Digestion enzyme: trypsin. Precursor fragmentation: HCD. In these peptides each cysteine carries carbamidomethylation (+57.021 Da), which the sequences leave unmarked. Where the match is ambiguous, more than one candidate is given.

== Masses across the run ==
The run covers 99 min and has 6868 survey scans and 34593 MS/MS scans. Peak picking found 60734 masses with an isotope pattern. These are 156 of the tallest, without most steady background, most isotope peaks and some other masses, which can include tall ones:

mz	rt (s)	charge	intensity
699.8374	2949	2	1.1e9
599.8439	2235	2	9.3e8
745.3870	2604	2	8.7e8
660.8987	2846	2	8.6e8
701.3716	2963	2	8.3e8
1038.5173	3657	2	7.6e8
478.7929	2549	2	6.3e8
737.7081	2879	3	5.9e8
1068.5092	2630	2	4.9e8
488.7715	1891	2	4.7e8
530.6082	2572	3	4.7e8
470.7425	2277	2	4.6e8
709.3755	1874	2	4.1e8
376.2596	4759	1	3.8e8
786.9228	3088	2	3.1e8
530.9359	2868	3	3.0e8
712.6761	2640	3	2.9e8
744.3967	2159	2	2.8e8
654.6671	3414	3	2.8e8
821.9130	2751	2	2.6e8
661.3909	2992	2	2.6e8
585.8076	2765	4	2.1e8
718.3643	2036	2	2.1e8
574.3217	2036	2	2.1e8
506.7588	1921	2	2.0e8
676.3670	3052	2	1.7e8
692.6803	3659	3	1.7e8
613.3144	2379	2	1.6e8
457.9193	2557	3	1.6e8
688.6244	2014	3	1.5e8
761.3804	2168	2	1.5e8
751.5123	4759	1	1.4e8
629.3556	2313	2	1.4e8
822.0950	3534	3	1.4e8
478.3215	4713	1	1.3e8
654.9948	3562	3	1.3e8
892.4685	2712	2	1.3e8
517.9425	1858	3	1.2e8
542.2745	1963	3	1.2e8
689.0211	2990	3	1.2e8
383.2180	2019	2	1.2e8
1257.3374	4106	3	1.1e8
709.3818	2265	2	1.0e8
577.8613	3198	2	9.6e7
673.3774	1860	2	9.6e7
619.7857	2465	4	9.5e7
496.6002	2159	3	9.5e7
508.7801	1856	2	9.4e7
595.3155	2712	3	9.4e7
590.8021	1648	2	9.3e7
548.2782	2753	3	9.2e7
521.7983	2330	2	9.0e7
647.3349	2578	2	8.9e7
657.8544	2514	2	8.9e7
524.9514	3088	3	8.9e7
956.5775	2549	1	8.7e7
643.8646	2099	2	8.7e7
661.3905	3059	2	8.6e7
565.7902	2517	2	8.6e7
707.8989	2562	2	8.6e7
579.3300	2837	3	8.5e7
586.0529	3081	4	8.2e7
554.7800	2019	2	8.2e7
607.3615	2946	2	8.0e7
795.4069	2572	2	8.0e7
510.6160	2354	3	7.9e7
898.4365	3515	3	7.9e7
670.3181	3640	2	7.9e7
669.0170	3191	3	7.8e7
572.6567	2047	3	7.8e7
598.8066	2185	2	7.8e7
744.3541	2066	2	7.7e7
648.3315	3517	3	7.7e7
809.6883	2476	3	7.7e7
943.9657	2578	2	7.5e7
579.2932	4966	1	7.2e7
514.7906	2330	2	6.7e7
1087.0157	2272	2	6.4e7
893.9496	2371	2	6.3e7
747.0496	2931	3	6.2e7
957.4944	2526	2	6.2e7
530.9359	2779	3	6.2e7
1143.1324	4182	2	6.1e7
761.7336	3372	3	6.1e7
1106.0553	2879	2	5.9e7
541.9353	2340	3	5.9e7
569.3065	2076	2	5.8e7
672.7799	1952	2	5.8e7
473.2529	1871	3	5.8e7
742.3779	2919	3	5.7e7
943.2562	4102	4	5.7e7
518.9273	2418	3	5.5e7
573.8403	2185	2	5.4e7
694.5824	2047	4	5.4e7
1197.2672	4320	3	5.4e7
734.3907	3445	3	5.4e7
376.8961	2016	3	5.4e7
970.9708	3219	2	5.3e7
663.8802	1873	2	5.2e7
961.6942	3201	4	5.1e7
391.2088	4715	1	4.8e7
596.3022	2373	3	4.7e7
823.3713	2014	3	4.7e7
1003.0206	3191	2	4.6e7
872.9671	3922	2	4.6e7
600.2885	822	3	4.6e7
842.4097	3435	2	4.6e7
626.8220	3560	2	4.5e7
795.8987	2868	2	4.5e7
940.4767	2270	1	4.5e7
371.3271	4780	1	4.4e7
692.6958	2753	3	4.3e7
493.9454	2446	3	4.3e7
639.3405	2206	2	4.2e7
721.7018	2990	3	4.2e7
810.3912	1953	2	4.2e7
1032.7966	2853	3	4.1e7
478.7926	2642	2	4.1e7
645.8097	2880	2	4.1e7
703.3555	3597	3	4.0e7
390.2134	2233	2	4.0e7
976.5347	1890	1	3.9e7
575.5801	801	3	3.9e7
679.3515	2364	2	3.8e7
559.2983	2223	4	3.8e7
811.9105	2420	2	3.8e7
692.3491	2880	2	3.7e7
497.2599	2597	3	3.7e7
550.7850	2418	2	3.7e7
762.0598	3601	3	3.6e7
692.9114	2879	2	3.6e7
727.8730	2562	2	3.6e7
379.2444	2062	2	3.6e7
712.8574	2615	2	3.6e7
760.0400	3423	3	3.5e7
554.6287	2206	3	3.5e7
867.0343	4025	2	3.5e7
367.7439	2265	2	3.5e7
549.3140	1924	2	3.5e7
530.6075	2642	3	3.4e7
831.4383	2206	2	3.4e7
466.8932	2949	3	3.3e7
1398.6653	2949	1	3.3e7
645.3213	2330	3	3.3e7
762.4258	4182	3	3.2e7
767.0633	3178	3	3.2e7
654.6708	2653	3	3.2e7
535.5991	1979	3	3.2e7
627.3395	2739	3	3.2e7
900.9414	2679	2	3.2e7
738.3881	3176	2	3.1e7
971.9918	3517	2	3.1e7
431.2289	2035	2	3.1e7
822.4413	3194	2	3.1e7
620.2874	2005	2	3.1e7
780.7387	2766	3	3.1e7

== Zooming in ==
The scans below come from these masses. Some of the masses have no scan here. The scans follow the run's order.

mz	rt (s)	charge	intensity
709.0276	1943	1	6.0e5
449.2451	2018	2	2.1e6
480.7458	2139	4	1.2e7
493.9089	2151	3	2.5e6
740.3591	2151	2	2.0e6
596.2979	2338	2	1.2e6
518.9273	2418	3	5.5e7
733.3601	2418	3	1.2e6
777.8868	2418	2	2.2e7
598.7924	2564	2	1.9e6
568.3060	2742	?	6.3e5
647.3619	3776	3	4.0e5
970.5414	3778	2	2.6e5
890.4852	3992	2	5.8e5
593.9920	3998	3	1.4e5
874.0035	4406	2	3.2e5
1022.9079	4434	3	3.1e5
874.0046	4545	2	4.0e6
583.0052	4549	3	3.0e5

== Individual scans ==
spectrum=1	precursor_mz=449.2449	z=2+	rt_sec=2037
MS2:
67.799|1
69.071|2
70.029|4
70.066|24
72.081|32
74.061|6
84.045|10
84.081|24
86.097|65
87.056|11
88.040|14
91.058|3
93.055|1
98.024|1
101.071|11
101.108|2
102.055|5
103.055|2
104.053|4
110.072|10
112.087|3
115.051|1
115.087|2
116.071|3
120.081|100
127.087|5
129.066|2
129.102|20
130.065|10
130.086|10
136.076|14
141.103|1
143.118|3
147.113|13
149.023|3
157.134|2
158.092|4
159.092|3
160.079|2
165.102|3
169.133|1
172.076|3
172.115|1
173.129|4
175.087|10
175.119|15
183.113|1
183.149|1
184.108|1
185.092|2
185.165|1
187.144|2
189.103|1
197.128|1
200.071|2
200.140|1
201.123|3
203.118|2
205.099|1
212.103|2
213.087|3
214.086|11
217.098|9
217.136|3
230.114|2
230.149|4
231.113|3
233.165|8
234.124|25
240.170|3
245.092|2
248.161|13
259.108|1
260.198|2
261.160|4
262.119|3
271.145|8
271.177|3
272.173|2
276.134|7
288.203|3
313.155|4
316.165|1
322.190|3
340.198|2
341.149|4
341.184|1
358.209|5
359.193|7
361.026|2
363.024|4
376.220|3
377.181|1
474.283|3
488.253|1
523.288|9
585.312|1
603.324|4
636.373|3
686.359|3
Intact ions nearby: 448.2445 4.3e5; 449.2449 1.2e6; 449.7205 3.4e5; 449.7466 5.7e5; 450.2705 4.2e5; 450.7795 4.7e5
Peak assignments: 74.061 imm. T, 84.045 imm. Q-NH3, 84.081 imm. K-NH3, 86.097 imm. L/I, 87.056 a1, 101.071 imm. Q, 101.108 imm. K, 120.081 imm. F, 129.102 y1-H2O, 130.086 y1-NH3, 147.113 y1, 212.103 int QT-H2O, 230.114 int QT, 230.149 y2-H2O, 233.165 int FL-CO, 234.124 a2, 245.092 b2-NH3, 248.161 y2, 261.160 int FL, 262.119 b2, 276.134 int FQ, 358.209 y3-H2O, 359.193 y3-NH3, 376.220 y3, 377.181 int FQT, 523.288 y4, 636.373 y5
Hits:
1. NFLFQTK, probability 0.99

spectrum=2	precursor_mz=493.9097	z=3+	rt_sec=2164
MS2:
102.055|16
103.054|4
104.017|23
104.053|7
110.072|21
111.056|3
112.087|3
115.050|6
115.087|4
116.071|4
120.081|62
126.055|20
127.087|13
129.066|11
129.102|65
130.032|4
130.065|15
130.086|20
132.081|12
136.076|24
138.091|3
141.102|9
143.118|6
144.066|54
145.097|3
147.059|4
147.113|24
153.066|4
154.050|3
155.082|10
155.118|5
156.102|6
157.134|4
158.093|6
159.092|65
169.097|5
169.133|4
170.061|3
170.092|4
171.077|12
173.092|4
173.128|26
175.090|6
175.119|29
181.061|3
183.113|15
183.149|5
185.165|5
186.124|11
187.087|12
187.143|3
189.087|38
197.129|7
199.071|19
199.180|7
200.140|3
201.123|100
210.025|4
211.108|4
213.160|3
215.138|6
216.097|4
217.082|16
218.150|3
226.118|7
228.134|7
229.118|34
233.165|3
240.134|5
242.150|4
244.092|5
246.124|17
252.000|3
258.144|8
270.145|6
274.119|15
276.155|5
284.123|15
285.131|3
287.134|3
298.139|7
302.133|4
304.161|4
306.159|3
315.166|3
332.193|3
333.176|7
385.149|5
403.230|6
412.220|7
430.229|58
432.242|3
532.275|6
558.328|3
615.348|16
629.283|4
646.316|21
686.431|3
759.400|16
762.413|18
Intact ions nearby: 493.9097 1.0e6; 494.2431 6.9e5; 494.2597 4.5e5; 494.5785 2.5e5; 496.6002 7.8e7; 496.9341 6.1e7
Peak assignments: 102.055 imm. E, 120.081 imm. F, 129.102 y1-H2O, 130.086 y1-NH3, 147.113 y1, 159.092 imm. W, 189.087 a2, 199.071 b2-H2O, 217.082 b2, 258.144 y2-H2O, 276.155 y2, 284.123 int PGE, 298.139 b3-H2O, 315.166 y3-H2O, 333.176 y3, 412.220 y4-H2O, 430.229 y4, 558.328 y5, 615.348 y6, 762.413 y7
Hits:
1. DTVESWFGKPGEK, probability 0.99

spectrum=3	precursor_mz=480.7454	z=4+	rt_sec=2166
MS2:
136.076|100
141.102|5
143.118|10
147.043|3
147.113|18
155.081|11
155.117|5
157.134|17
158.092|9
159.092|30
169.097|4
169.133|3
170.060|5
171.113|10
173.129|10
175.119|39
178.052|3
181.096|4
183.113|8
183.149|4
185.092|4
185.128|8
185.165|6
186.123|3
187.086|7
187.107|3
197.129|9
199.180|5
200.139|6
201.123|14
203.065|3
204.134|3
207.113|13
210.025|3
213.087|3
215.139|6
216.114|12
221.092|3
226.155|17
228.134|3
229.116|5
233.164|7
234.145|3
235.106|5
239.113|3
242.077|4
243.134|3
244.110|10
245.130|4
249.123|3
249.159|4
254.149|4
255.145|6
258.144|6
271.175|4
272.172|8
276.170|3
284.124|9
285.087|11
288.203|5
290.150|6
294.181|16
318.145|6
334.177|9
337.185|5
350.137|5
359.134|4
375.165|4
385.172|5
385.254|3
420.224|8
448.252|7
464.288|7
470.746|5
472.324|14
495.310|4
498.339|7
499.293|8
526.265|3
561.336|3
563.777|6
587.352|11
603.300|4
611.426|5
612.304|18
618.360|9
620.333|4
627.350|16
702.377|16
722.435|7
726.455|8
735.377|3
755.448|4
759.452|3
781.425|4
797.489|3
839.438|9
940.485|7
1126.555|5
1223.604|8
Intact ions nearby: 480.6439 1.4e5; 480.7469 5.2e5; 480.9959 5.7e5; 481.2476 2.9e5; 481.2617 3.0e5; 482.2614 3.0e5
Peak assignments: 143.118 a2, 158.092 y1-NH3, 159.092 imm. W, 171.113 b2, 175.119 y1, 271.175 y2-NH3, 284.124 int PGE, 288.203 y2, 294.181 y5++, 359.134 int GWD, 385.172 int PGET, 420.224 y7++, 470.746 y8++, 472.324 y4, 526.265 y9-H2O++, 563.777 y10++, 587.352 y5, 603.300 y11-H2O++, 612.304 y11++, 702.377 y6, 839.438 y7, 940.485 y8, 1126.555 y10, 1223.604 y11
Hits:
1. LGWDPKPGETHDDALLR, probability 0.50
2. IGWDPKPGETHDDALLR, probability 0.50
Mass alone cannot separate the I and L versions.

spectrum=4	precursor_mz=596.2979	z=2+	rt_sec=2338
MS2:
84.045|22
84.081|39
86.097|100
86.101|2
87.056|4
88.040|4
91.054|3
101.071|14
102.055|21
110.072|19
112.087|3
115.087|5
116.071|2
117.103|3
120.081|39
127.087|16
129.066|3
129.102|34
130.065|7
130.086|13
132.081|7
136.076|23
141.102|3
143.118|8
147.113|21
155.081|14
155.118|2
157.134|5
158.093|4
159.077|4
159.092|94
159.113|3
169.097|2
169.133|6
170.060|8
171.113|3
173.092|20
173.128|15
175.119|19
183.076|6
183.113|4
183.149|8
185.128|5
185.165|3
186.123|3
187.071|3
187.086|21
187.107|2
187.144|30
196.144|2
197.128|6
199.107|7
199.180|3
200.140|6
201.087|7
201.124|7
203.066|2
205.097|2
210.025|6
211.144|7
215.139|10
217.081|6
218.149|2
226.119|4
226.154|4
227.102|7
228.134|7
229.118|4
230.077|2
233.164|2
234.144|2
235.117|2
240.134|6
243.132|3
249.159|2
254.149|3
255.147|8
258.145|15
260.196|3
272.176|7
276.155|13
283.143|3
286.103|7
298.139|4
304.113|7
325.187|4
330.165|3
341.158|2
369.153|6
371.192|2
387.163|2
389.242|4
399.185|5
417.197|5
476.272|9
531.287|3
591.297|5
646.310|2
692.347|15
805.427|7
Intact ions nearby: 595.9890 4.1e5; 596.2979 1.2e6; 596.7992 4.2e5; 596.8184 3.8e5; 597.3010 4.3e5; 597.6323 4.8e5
Peak assignments: 84.045 imm. E-H2O, 84.081 imm. K-NH3, 86.097 imm. L/I, 88.040 imm. D, 102.055 a1, 129.102 y1-H2O, 130.086 y1-NH3, 147.113 y1, 159.092 imm. W, 173.092 a2, 183.076 b2-H2O, 201.087 b2, 258.145 y2-H2O, 276.155 y2, 286.103 int TDS-H2O, 304.113 int TDS, 330.165 int LTD, 369.153 b3-H2O, 387.163 b3, 389.242 y3, 417.197 int LTDS, 476.272 y4, 591.297 y5, 692.347 y6, 805.427 y7
Hits:
1. EAWLTDSIEK, probability 0.99

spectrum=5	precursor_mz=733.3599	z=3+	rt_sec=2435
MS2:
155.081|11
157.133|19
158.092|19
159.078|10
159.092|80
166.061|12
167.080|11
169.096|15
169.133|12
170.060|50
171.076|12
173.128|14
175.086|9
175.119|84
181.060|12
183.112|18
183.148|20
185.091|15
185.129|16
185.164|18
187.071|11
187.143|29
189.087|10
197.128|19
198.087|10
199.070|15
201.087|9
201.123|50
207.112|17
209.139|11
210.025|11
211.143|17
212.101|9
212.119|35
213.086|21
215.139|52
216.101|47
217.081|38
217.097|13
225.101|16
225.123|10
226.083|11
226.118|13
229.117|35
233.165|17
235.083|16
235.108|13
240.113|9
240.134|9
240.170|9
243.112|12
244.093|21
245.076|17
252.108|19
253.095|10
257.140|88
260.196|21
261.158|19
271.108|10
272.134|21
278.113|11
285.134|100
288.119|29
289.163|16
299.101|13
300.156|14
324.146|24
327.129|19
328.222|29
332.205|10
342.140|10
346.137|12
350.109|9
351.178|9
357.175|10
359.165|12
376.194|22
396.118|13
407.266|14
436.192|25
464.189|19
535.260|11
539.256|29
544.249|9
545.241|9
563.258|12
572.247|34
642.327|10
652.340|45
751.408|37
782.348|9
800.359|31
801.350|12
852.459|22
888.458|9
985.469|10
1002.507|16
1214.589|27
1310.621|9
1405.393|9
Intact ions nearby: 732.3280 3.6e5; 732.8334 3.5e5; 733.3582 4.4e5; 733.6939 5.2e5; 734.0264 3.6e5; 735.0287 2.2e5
Peak assignments: 158.092 y1-NH3, 175.119 y1, 257.140 a2, 272.134 y2-NH3, 285.134 b2, 288.119 int SEA, 289.163 y2, 300.156 int AID, 327.129 int PDN, 351.178 int NHV, 359.165 y3-NH3, 376.194 y3, 464.189 int PDNH, 539.256 y4, 544.249 a5, 563.258 int PDNHV, 572.247 b5, 652.340 y5, 751.408 y6, 782.348 b7-H2O, 800.359 b7, 1002.507 y8, 1214.589 y10
Hits:
1. HFSEAIDLAPDNHVLYSNR, probability 0.99

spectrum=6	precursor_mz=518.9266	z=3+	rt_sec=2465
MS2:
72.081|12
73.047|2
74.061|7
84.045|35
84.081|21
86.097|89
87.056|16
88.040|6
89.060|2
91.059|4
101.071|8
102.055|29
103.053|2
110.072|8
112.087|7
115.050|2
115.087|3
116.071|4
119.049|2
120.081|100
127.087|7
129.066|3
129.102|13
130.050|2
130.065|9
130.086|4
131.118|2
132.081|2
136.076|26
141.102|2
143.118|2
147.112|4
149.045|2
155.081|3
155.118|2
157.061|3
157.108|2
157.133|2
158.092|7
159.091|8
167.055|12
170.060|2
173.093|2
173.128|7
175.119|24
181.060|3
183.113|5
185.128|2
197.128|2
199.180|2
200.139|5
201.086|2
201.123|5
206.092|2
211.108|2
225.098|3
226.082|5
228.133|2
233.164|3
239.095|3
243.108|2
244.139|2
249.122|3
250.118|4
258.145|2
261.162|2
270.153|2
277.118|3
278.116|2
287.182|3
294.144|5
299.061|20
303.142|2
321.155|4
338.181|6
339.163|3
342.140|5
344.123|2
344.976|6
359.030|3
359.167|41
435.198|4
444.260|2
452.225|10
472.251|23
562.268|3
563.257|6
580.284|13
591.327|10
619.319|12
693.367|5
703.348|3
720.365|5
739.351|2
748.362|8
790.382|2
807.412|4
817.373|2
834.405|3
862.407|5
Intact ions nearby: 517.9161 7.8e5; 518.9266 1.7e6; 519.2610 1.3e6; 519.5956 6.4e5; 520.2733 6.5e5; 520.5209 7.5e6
Peak assignments: 84.045 imm. E-H2O, 86.097 imm. L/I, 87.056 imm. N, 88.040 imm. D, 101.071 imm. Q, 102.055 imm. E, 112.087 imm. R-NH3, 120.081 imm. F, 136.076 imm. Y, 157.108 y1-H2O, 158.092 y1-NH3, 175.119 y1, 200.139 int NL-CO, 228.133 int NL, 233.164 int LF-CO, 243.108 int QN, 244.139 b2, 249.122 int FE-CO, 250.118 int NY-CO, 261.162 int LF, 277.118 int FE, 278.116 int NY, 321.155 y2-NH3, 338.181 y2, 342.140 b3-NH3, 359.167 b3, 435.198 y3-NH3, 452.225 y3, 472.251 b4, 563.257 y4-NH3, 580.284 y4, 591.327 a5, 619.319 b5, 693.367 y5, 720.365 a6, 748.362 b6, 790.382 y6-NH3, 807.412 y6, 834.405 a7, 862.407 b7
Hits:
1. RSDLFENLQNYR, probability 0.99

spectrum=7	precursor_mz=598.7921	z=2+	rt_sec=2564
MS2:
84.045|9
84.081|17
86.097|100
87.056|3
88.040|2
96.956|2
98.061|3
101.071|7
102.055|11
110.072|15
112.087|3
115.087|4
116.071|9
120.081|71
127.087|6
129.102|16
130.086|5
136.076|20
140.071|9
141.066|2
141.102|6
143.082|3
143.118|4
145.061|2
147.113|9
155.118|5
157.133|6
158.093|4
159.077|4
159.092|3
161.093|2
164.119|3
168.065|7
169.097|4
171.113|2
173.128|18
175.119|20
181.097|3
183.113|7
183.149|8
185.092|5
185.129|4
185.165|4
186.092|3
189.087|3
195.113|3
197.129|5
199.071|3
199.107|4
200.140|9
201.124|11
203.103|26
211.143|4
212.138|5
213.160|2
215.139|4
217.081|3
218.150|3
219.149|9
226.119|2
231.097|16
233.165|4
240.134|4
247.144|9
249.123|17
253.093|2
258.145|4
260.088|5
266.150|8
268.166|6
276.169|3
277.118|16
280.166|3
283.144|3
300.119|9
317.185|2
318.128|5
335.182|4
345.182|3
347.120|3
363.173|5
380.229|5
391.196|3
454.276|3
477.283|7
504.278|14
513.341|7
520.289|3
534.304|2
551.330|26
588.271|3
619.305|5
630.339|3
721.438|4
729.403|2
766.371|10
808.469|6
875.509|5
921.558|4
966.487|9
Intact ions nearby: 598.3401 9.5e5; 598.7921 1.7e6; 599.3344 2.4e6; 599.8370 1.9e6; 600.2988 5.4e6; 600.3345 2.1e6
Peak assignments: 84.045 imm. E-H2O, 86.097 imm. L/I, 88.040 imm. D, 102.055 imm. E, 112.087 imm. R-NH3, 120.081 imm. F, 158.093 y1-NH3, 175.119 y1, 203.103 a2, 231.097 b2, 300.119 b3-H2O, 318.128 b3, 391.196 y3, 504.278 y4, 619.305 y5, 766.371 y6, 966.487 y8
Hits:
1. TESIFDLSER, probability 0.99

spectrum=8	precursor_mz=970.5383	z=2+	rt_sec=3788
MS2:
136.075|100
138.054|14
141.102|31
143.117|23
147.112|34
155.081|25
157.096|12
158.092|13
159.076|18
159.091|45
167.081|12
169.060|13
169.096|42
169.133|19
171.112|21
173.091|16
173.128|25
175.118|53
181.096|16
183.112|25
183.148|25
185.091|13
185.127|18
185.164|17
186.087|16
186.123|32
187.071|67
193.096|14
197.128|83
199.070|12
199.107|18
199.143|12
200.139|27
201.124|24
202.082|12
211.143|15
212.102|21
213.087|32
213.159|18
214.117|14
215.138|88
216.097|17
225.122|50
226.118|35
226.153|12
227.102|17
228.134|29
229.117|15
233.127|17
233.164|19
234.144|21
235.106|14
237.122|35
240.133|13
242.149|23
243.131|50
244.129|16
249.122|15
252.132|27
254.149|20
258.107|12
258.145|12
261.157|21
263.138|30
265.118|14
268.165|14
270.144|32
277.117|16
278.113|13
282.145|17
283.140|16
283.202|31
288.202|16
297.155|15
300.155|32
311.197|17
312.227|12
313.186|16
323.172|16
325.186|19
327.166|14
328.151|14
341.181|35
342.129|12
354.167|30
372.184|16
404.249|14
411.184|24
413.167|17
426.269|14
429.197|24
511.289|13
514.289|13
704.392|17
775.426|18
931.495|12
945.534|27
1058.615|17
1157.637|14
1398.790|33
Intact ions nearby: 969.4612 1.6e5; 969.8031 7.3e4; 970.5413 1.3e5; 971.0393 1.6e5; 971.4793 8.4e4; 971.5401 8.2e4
Peak assignments: 147.112 y1, 215.138 a2, 225.122 b2-H2O, 234.144 y2, 243.131 b2, 354.167 b3-H2O, 404.249 y4, 411.184 b4-H2O, 429.197 b4, 704.392 y7, 775.426 y8, 945.534 y10, 1058.615 y11, 1398.790 y15
Hits:
1. EIEGLPATALGLAAQTAVSK, probability 0.99

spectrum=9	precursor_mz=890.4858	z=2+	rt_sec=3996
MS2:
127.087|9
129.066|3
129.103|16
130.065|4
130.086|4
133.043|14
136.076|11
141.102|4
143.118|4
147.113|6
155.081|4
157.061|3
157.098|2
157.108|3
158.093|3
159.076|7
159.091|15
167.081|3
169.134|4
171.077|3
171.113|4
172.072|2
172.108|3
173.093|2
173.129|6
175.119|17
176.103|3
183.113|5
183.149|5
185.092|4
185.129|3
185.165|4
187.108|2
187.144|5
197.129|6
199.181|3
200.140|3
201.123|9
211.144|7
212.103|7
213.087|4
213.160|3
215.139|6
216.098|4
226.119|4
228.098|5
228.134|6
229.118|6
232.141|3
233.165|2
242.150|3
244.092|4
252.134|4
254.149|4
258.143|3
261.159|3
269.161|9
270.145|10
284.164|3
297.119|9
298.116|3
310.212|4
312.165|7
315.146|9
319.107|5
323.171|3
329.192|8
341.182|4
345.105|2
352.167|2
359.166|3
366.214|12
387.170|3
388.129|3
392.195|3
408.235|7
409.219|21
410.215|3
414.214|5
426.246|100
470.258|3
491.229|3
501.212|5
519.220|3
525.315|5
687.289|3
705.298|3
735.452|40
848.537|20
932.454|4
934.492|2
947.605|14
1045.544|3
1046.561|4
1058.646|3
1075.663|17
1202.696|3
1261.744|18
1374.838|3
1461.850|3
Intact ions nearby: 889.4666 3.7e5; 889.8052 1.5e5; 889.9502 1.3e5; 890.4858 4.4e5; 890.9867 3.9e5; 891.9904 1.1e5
Peak assignments: 127.087 int PG-CO, 133.043 imm. C(cam), 155.081 int PG, 157.108 y1-H2O, 158.093 y1-NH3, 159.076 b2, 159.091 imm. W, 169.134 int VP-CO, 173.129 int SL-CO, 175.119 y1, 183.113 int SL-H2O, 183.149 int LP-CO, 185.165 int VL-CO, 197.129 int VP, 200.140 int QV-CO, 201.123 int SL, 211.144 int LP, 213.160 int VL, 228.134 int QV, 232.141 y2, 252.134 int PPG, 310.212 int VLP, 312.165 y3-NH3, 315.146 int WQ, 319.107 b3, 329.192 y3, 388.129 b4-H2O, 408.235 y4-H2O, 409.219 y4-NH3, 414.214 int WQV, 426.246 y4, 491.229 a5, 501.212 b5-H2O, 519.220 b5, 525.315 y5, 687.289 b6-H2O, 705.298 b6, 735.452 y7, 848.537 y8, 947.605 y9, 1058.646 y10-NH3, 1075.663 y10, 1261.744 y11, 1374.838 y12, 1461.850 y13
Hits:
1. TGCSLWQVLPLVPPGR, probability 0.99

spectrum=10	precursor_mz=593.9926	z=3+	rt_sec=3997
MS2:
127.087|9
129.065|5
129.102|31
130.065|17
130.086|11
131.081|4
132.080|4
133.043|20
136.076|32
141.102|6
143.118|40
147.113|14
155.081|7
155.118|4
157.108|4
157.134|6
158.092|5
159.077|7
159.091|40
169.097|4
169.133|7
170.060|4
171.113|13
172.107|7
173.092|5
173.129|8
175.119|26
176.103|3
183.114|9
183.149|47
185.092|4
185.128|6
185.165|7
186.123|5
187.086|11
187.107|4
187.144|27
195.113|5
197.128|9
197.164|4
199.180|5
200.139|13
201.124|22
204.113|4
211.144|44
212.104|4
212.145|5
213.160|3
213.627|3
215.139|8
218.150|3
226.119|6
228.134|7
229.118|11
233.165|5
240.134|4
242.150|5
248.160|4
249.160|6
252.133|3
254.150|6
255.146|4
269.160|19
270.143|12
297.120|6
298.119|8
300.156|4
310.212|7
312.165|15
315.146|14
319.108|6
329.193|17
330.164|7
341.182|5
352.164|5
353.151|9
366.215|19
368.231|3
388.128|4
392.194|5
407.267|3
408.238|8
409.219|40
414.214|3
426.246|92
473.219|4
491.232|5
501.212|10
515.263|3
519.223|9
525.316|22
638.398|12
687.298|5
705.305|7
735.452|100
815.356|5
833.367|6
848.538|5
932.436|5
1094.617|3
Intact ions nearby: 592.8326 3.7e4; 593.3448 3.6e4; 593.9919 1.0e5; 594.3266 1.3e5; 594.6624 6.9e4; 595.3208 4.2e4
The same neutral mass as scan 9, in a different charge state and at about the same time. The peaks in common include that scan's b5, b6, y1, y3, y4, y5, y7 and y8.
Peak assignments: 131.081 a2, 133.043 imm. C(cam), 157.108 y1-H2O, 158.092 y1-NH3, 159.077 b2, 159.091 imm. W, 175.119 y1, 213.627 y4++, 252.133 int PPG, 310.212 int VLP, 312.165 y3-NH3, 319.108 b3, 329.193 y3, 368.231 y7++, 388.128 b4-H2O, 407.267 int PLVP, 408.238 y4-H2O, 409.219 y4-NH3, 414.214 int WQV, 426.246 y4, 491.232 a5, 501.212 b5-H2O, 515.263 int SLWQ, 519.223 b5, 525.316 y5, 638.398 y6, 687.298 b6-H2O, 705.305 b6, 735.452 y7, 815.356 b7-H2O, 833.367 b7, 848.538 y8, 932.436 b8
Hits:
1. TGCSLWQVLPLVPPGR, probability 0.99

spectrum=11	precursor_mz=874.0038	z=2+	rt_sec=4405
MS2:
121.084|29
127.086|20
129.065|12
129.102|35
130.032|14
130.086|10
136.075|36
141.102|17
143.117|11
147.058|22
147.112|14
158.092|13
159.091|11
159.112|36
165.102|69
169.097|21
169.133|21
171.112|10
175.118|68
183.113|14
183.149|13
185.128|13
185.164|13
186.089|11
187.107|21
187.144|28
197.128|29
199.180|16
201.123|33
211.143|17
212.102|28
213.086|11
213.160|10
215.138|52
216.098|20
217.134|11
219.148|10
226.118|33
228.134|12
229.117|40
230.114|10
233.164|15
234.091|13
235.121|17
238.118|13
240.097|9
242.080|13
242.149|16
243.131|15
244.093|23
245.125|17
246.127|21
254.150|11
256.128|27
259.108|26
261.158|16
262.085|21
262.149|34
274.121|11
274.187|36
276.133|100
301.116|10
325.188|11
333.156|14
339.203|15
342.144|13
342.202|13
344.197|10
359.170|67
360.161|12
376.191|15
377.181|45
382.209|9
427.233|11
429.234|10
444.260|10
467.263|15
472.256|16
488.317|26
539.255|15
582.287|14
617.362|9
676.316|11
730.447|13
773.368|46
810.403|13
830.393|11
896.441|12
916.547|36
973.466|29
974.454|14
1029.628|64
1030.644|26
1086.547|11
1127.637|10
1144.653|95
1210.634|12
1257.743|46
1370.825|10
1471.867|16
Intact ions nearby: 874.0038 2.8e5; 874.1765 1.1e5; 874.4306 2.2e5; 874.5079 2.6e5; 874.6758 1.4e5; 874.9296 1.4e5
Peak assignments: 158.092 y1-NH3, 175.118 y1, 245.125 y2-NH3, 259.108 b2-NH3, 262.149 y2, 276.133 b2, 342.202 int LID, 359.170 b3-H2O, 377.181 b3, 429.234 int IDLS, 472.256 b4-H2O, 488.317 y4, 617.362 y5, 730.447 y6, 916.547 y8, 1029.628 y9, 1127.637 y10-NH3, 1144.653 y10, 1257.743 y11, 1370.825 y12, 1471.867 y13
Hits:
1. FQTLIDLSVIEILSR, probability 0.99

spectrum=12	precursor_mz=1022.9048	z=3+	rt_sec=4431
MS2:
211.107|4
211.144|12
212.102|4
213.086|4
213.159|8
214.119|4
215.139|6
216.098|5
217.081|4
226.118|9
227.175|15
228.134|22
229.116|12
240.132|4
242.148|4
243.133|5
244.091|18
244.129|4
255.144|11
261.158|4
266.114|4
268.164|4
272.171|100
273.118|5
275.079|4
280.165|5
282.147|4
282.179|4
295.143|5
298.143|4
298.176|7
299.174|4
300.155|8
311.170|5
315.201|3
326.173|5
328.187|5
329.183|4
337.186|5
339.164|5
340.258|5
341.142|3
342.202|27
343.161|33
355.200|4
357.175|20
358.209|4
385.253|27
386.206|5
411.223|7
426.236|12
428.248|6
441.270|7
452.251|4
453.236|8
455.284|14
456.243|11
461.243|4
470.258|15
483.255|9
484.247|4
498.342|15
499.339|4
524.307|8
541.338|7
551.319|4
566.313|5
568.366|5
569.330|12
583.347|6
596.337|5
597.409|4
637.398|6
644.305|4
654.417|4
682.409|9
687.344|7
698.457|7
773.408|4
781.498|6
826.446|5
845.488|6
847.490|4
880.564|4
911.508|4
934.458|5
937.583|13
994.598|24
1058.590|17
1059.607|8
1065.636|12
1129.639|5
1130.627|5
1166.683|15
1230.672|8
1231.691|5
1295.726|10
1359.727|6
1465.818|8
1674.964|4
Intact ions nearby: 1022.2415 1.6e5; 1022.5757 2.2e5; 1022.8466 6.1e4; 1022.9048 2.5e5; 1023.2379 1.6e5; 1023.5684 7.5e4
Peak assignments: 211.107 b2-NH3, 214.119 int GGV, 228.134 b2, 255.144 y2-NH3, 272.171 y2, 273.118 int SQG, 280.165 int VTP-H2O, 282.147 int GLE-H2O, 298.176 int VTP, 300.155 int GLE, 311.170 int LSQ-H2O, 328.187 int LDV, 329.183 int LSQ, 340.258 int LLL, 342.202 int DLL, 343.161 b3, 357.175 int QDL, 385.253 y3, 426.236 int PLSQ, 428.248 a4, 441.270 int LLDV, 455.284 int DLLL, 456.243 b4, 461.243 int M[+15.9949]TVL, 470.258 int QDLL, 483.255 int PLSQG, 498.342 y4, 551.319 b5-H2O, 569.330 b5, 596.337 int PLSQGL, 597.409 y5, 654.417 a6, 682.409 b6, 698.457 y6, 845.488 y7, 880.564 y8-CH4SO, 937.583 y9-CH4SO, 994.598 y10-CH4SO, 1058.590 y10, 1065.636 y11-CH4SO, 1129.639 y11, 1166.683 y12-CH4SO, 1230.672 y12, 1295.726 y13-CH4SO, 1359.727 y13
Hits:
1. VQDLLLLDVTPLSQGLETAGGVM[+15.9949]TVLIPR selected as M+2, probability 0.98

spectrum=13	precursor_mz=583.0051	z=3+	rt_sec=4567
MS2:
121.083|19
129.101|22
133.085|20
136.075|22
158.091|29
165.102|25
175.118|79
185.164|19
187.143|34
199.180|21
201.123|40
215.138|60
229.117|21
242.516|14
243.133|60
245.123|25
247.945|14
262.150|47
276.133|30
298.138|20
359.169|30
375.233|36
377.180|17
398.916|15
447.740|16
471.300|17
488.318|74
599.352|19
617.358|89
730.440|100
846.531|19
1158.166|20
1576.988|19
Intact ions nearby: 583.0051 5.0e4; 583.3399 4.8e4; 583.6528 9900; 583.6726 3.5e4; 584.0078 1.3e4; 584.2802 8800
The same neutral mass as scan 11, in a different charge state, but 3 min later. The peaks in common include scan 11's b2, b3, y1, y2, y4, y5 and y6.
Peak assignments: 158.091 y1-NH3, 175.118 y1, 187.143 int TL-CO, 201.123 int LS, 215.138 int TL, 229.117 int ID, 243.133 int IE, 245.123 y2-NH3, 262.150 y2, 276.133 b2, 359.169 b3-H2O, 375.233 y3, 377.180 b3, 488.318 y4, 599.352 y5-H2O, 617.358 y5, 730.440 y6
Hits:
1. FQTLIDLSVIEILSR, probability 0.99

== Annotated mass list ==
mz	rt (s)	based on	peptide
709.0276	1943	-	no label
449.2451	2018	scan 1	NFLFQTK
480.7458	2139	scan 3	LGWDPKPGETHDDALLR (I or L uncertain)
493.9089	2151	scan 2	DTVESWFGKPGEK
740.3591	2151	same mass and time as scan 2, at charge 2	DTVESWFGKPGEK
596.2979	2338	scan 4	EAWLTDSIEK
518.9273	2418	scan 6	RSDLFENLQNYR
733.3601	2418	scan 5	HFSEAIDLAPDNHVLYSNR
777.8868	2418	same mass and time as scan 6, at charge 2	RSDLFENLQNYR
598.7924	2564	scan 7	TESIFDLSER
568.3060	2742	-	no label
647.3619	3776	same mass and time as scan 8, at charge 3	EIEGLPATALGLAAQTAVSK
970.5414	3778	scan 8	EIEGLPATALGLAAQTAVSK
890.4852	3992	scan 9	TGCSLWQVLPLVPPGR
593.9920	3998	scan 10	TGCSLWQVLPLVPPGR
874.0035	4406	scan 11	FQTLIDLSVIEILSR
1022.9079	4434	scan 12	VQDLLLLDVTPLSQGLETAGGVM[+15.9949]TVLIPR selected as M+2
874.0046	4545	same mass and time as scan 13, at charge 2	FQTLIDLSVIEILSR
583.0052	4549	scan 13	FQTLIDLSVIEILSR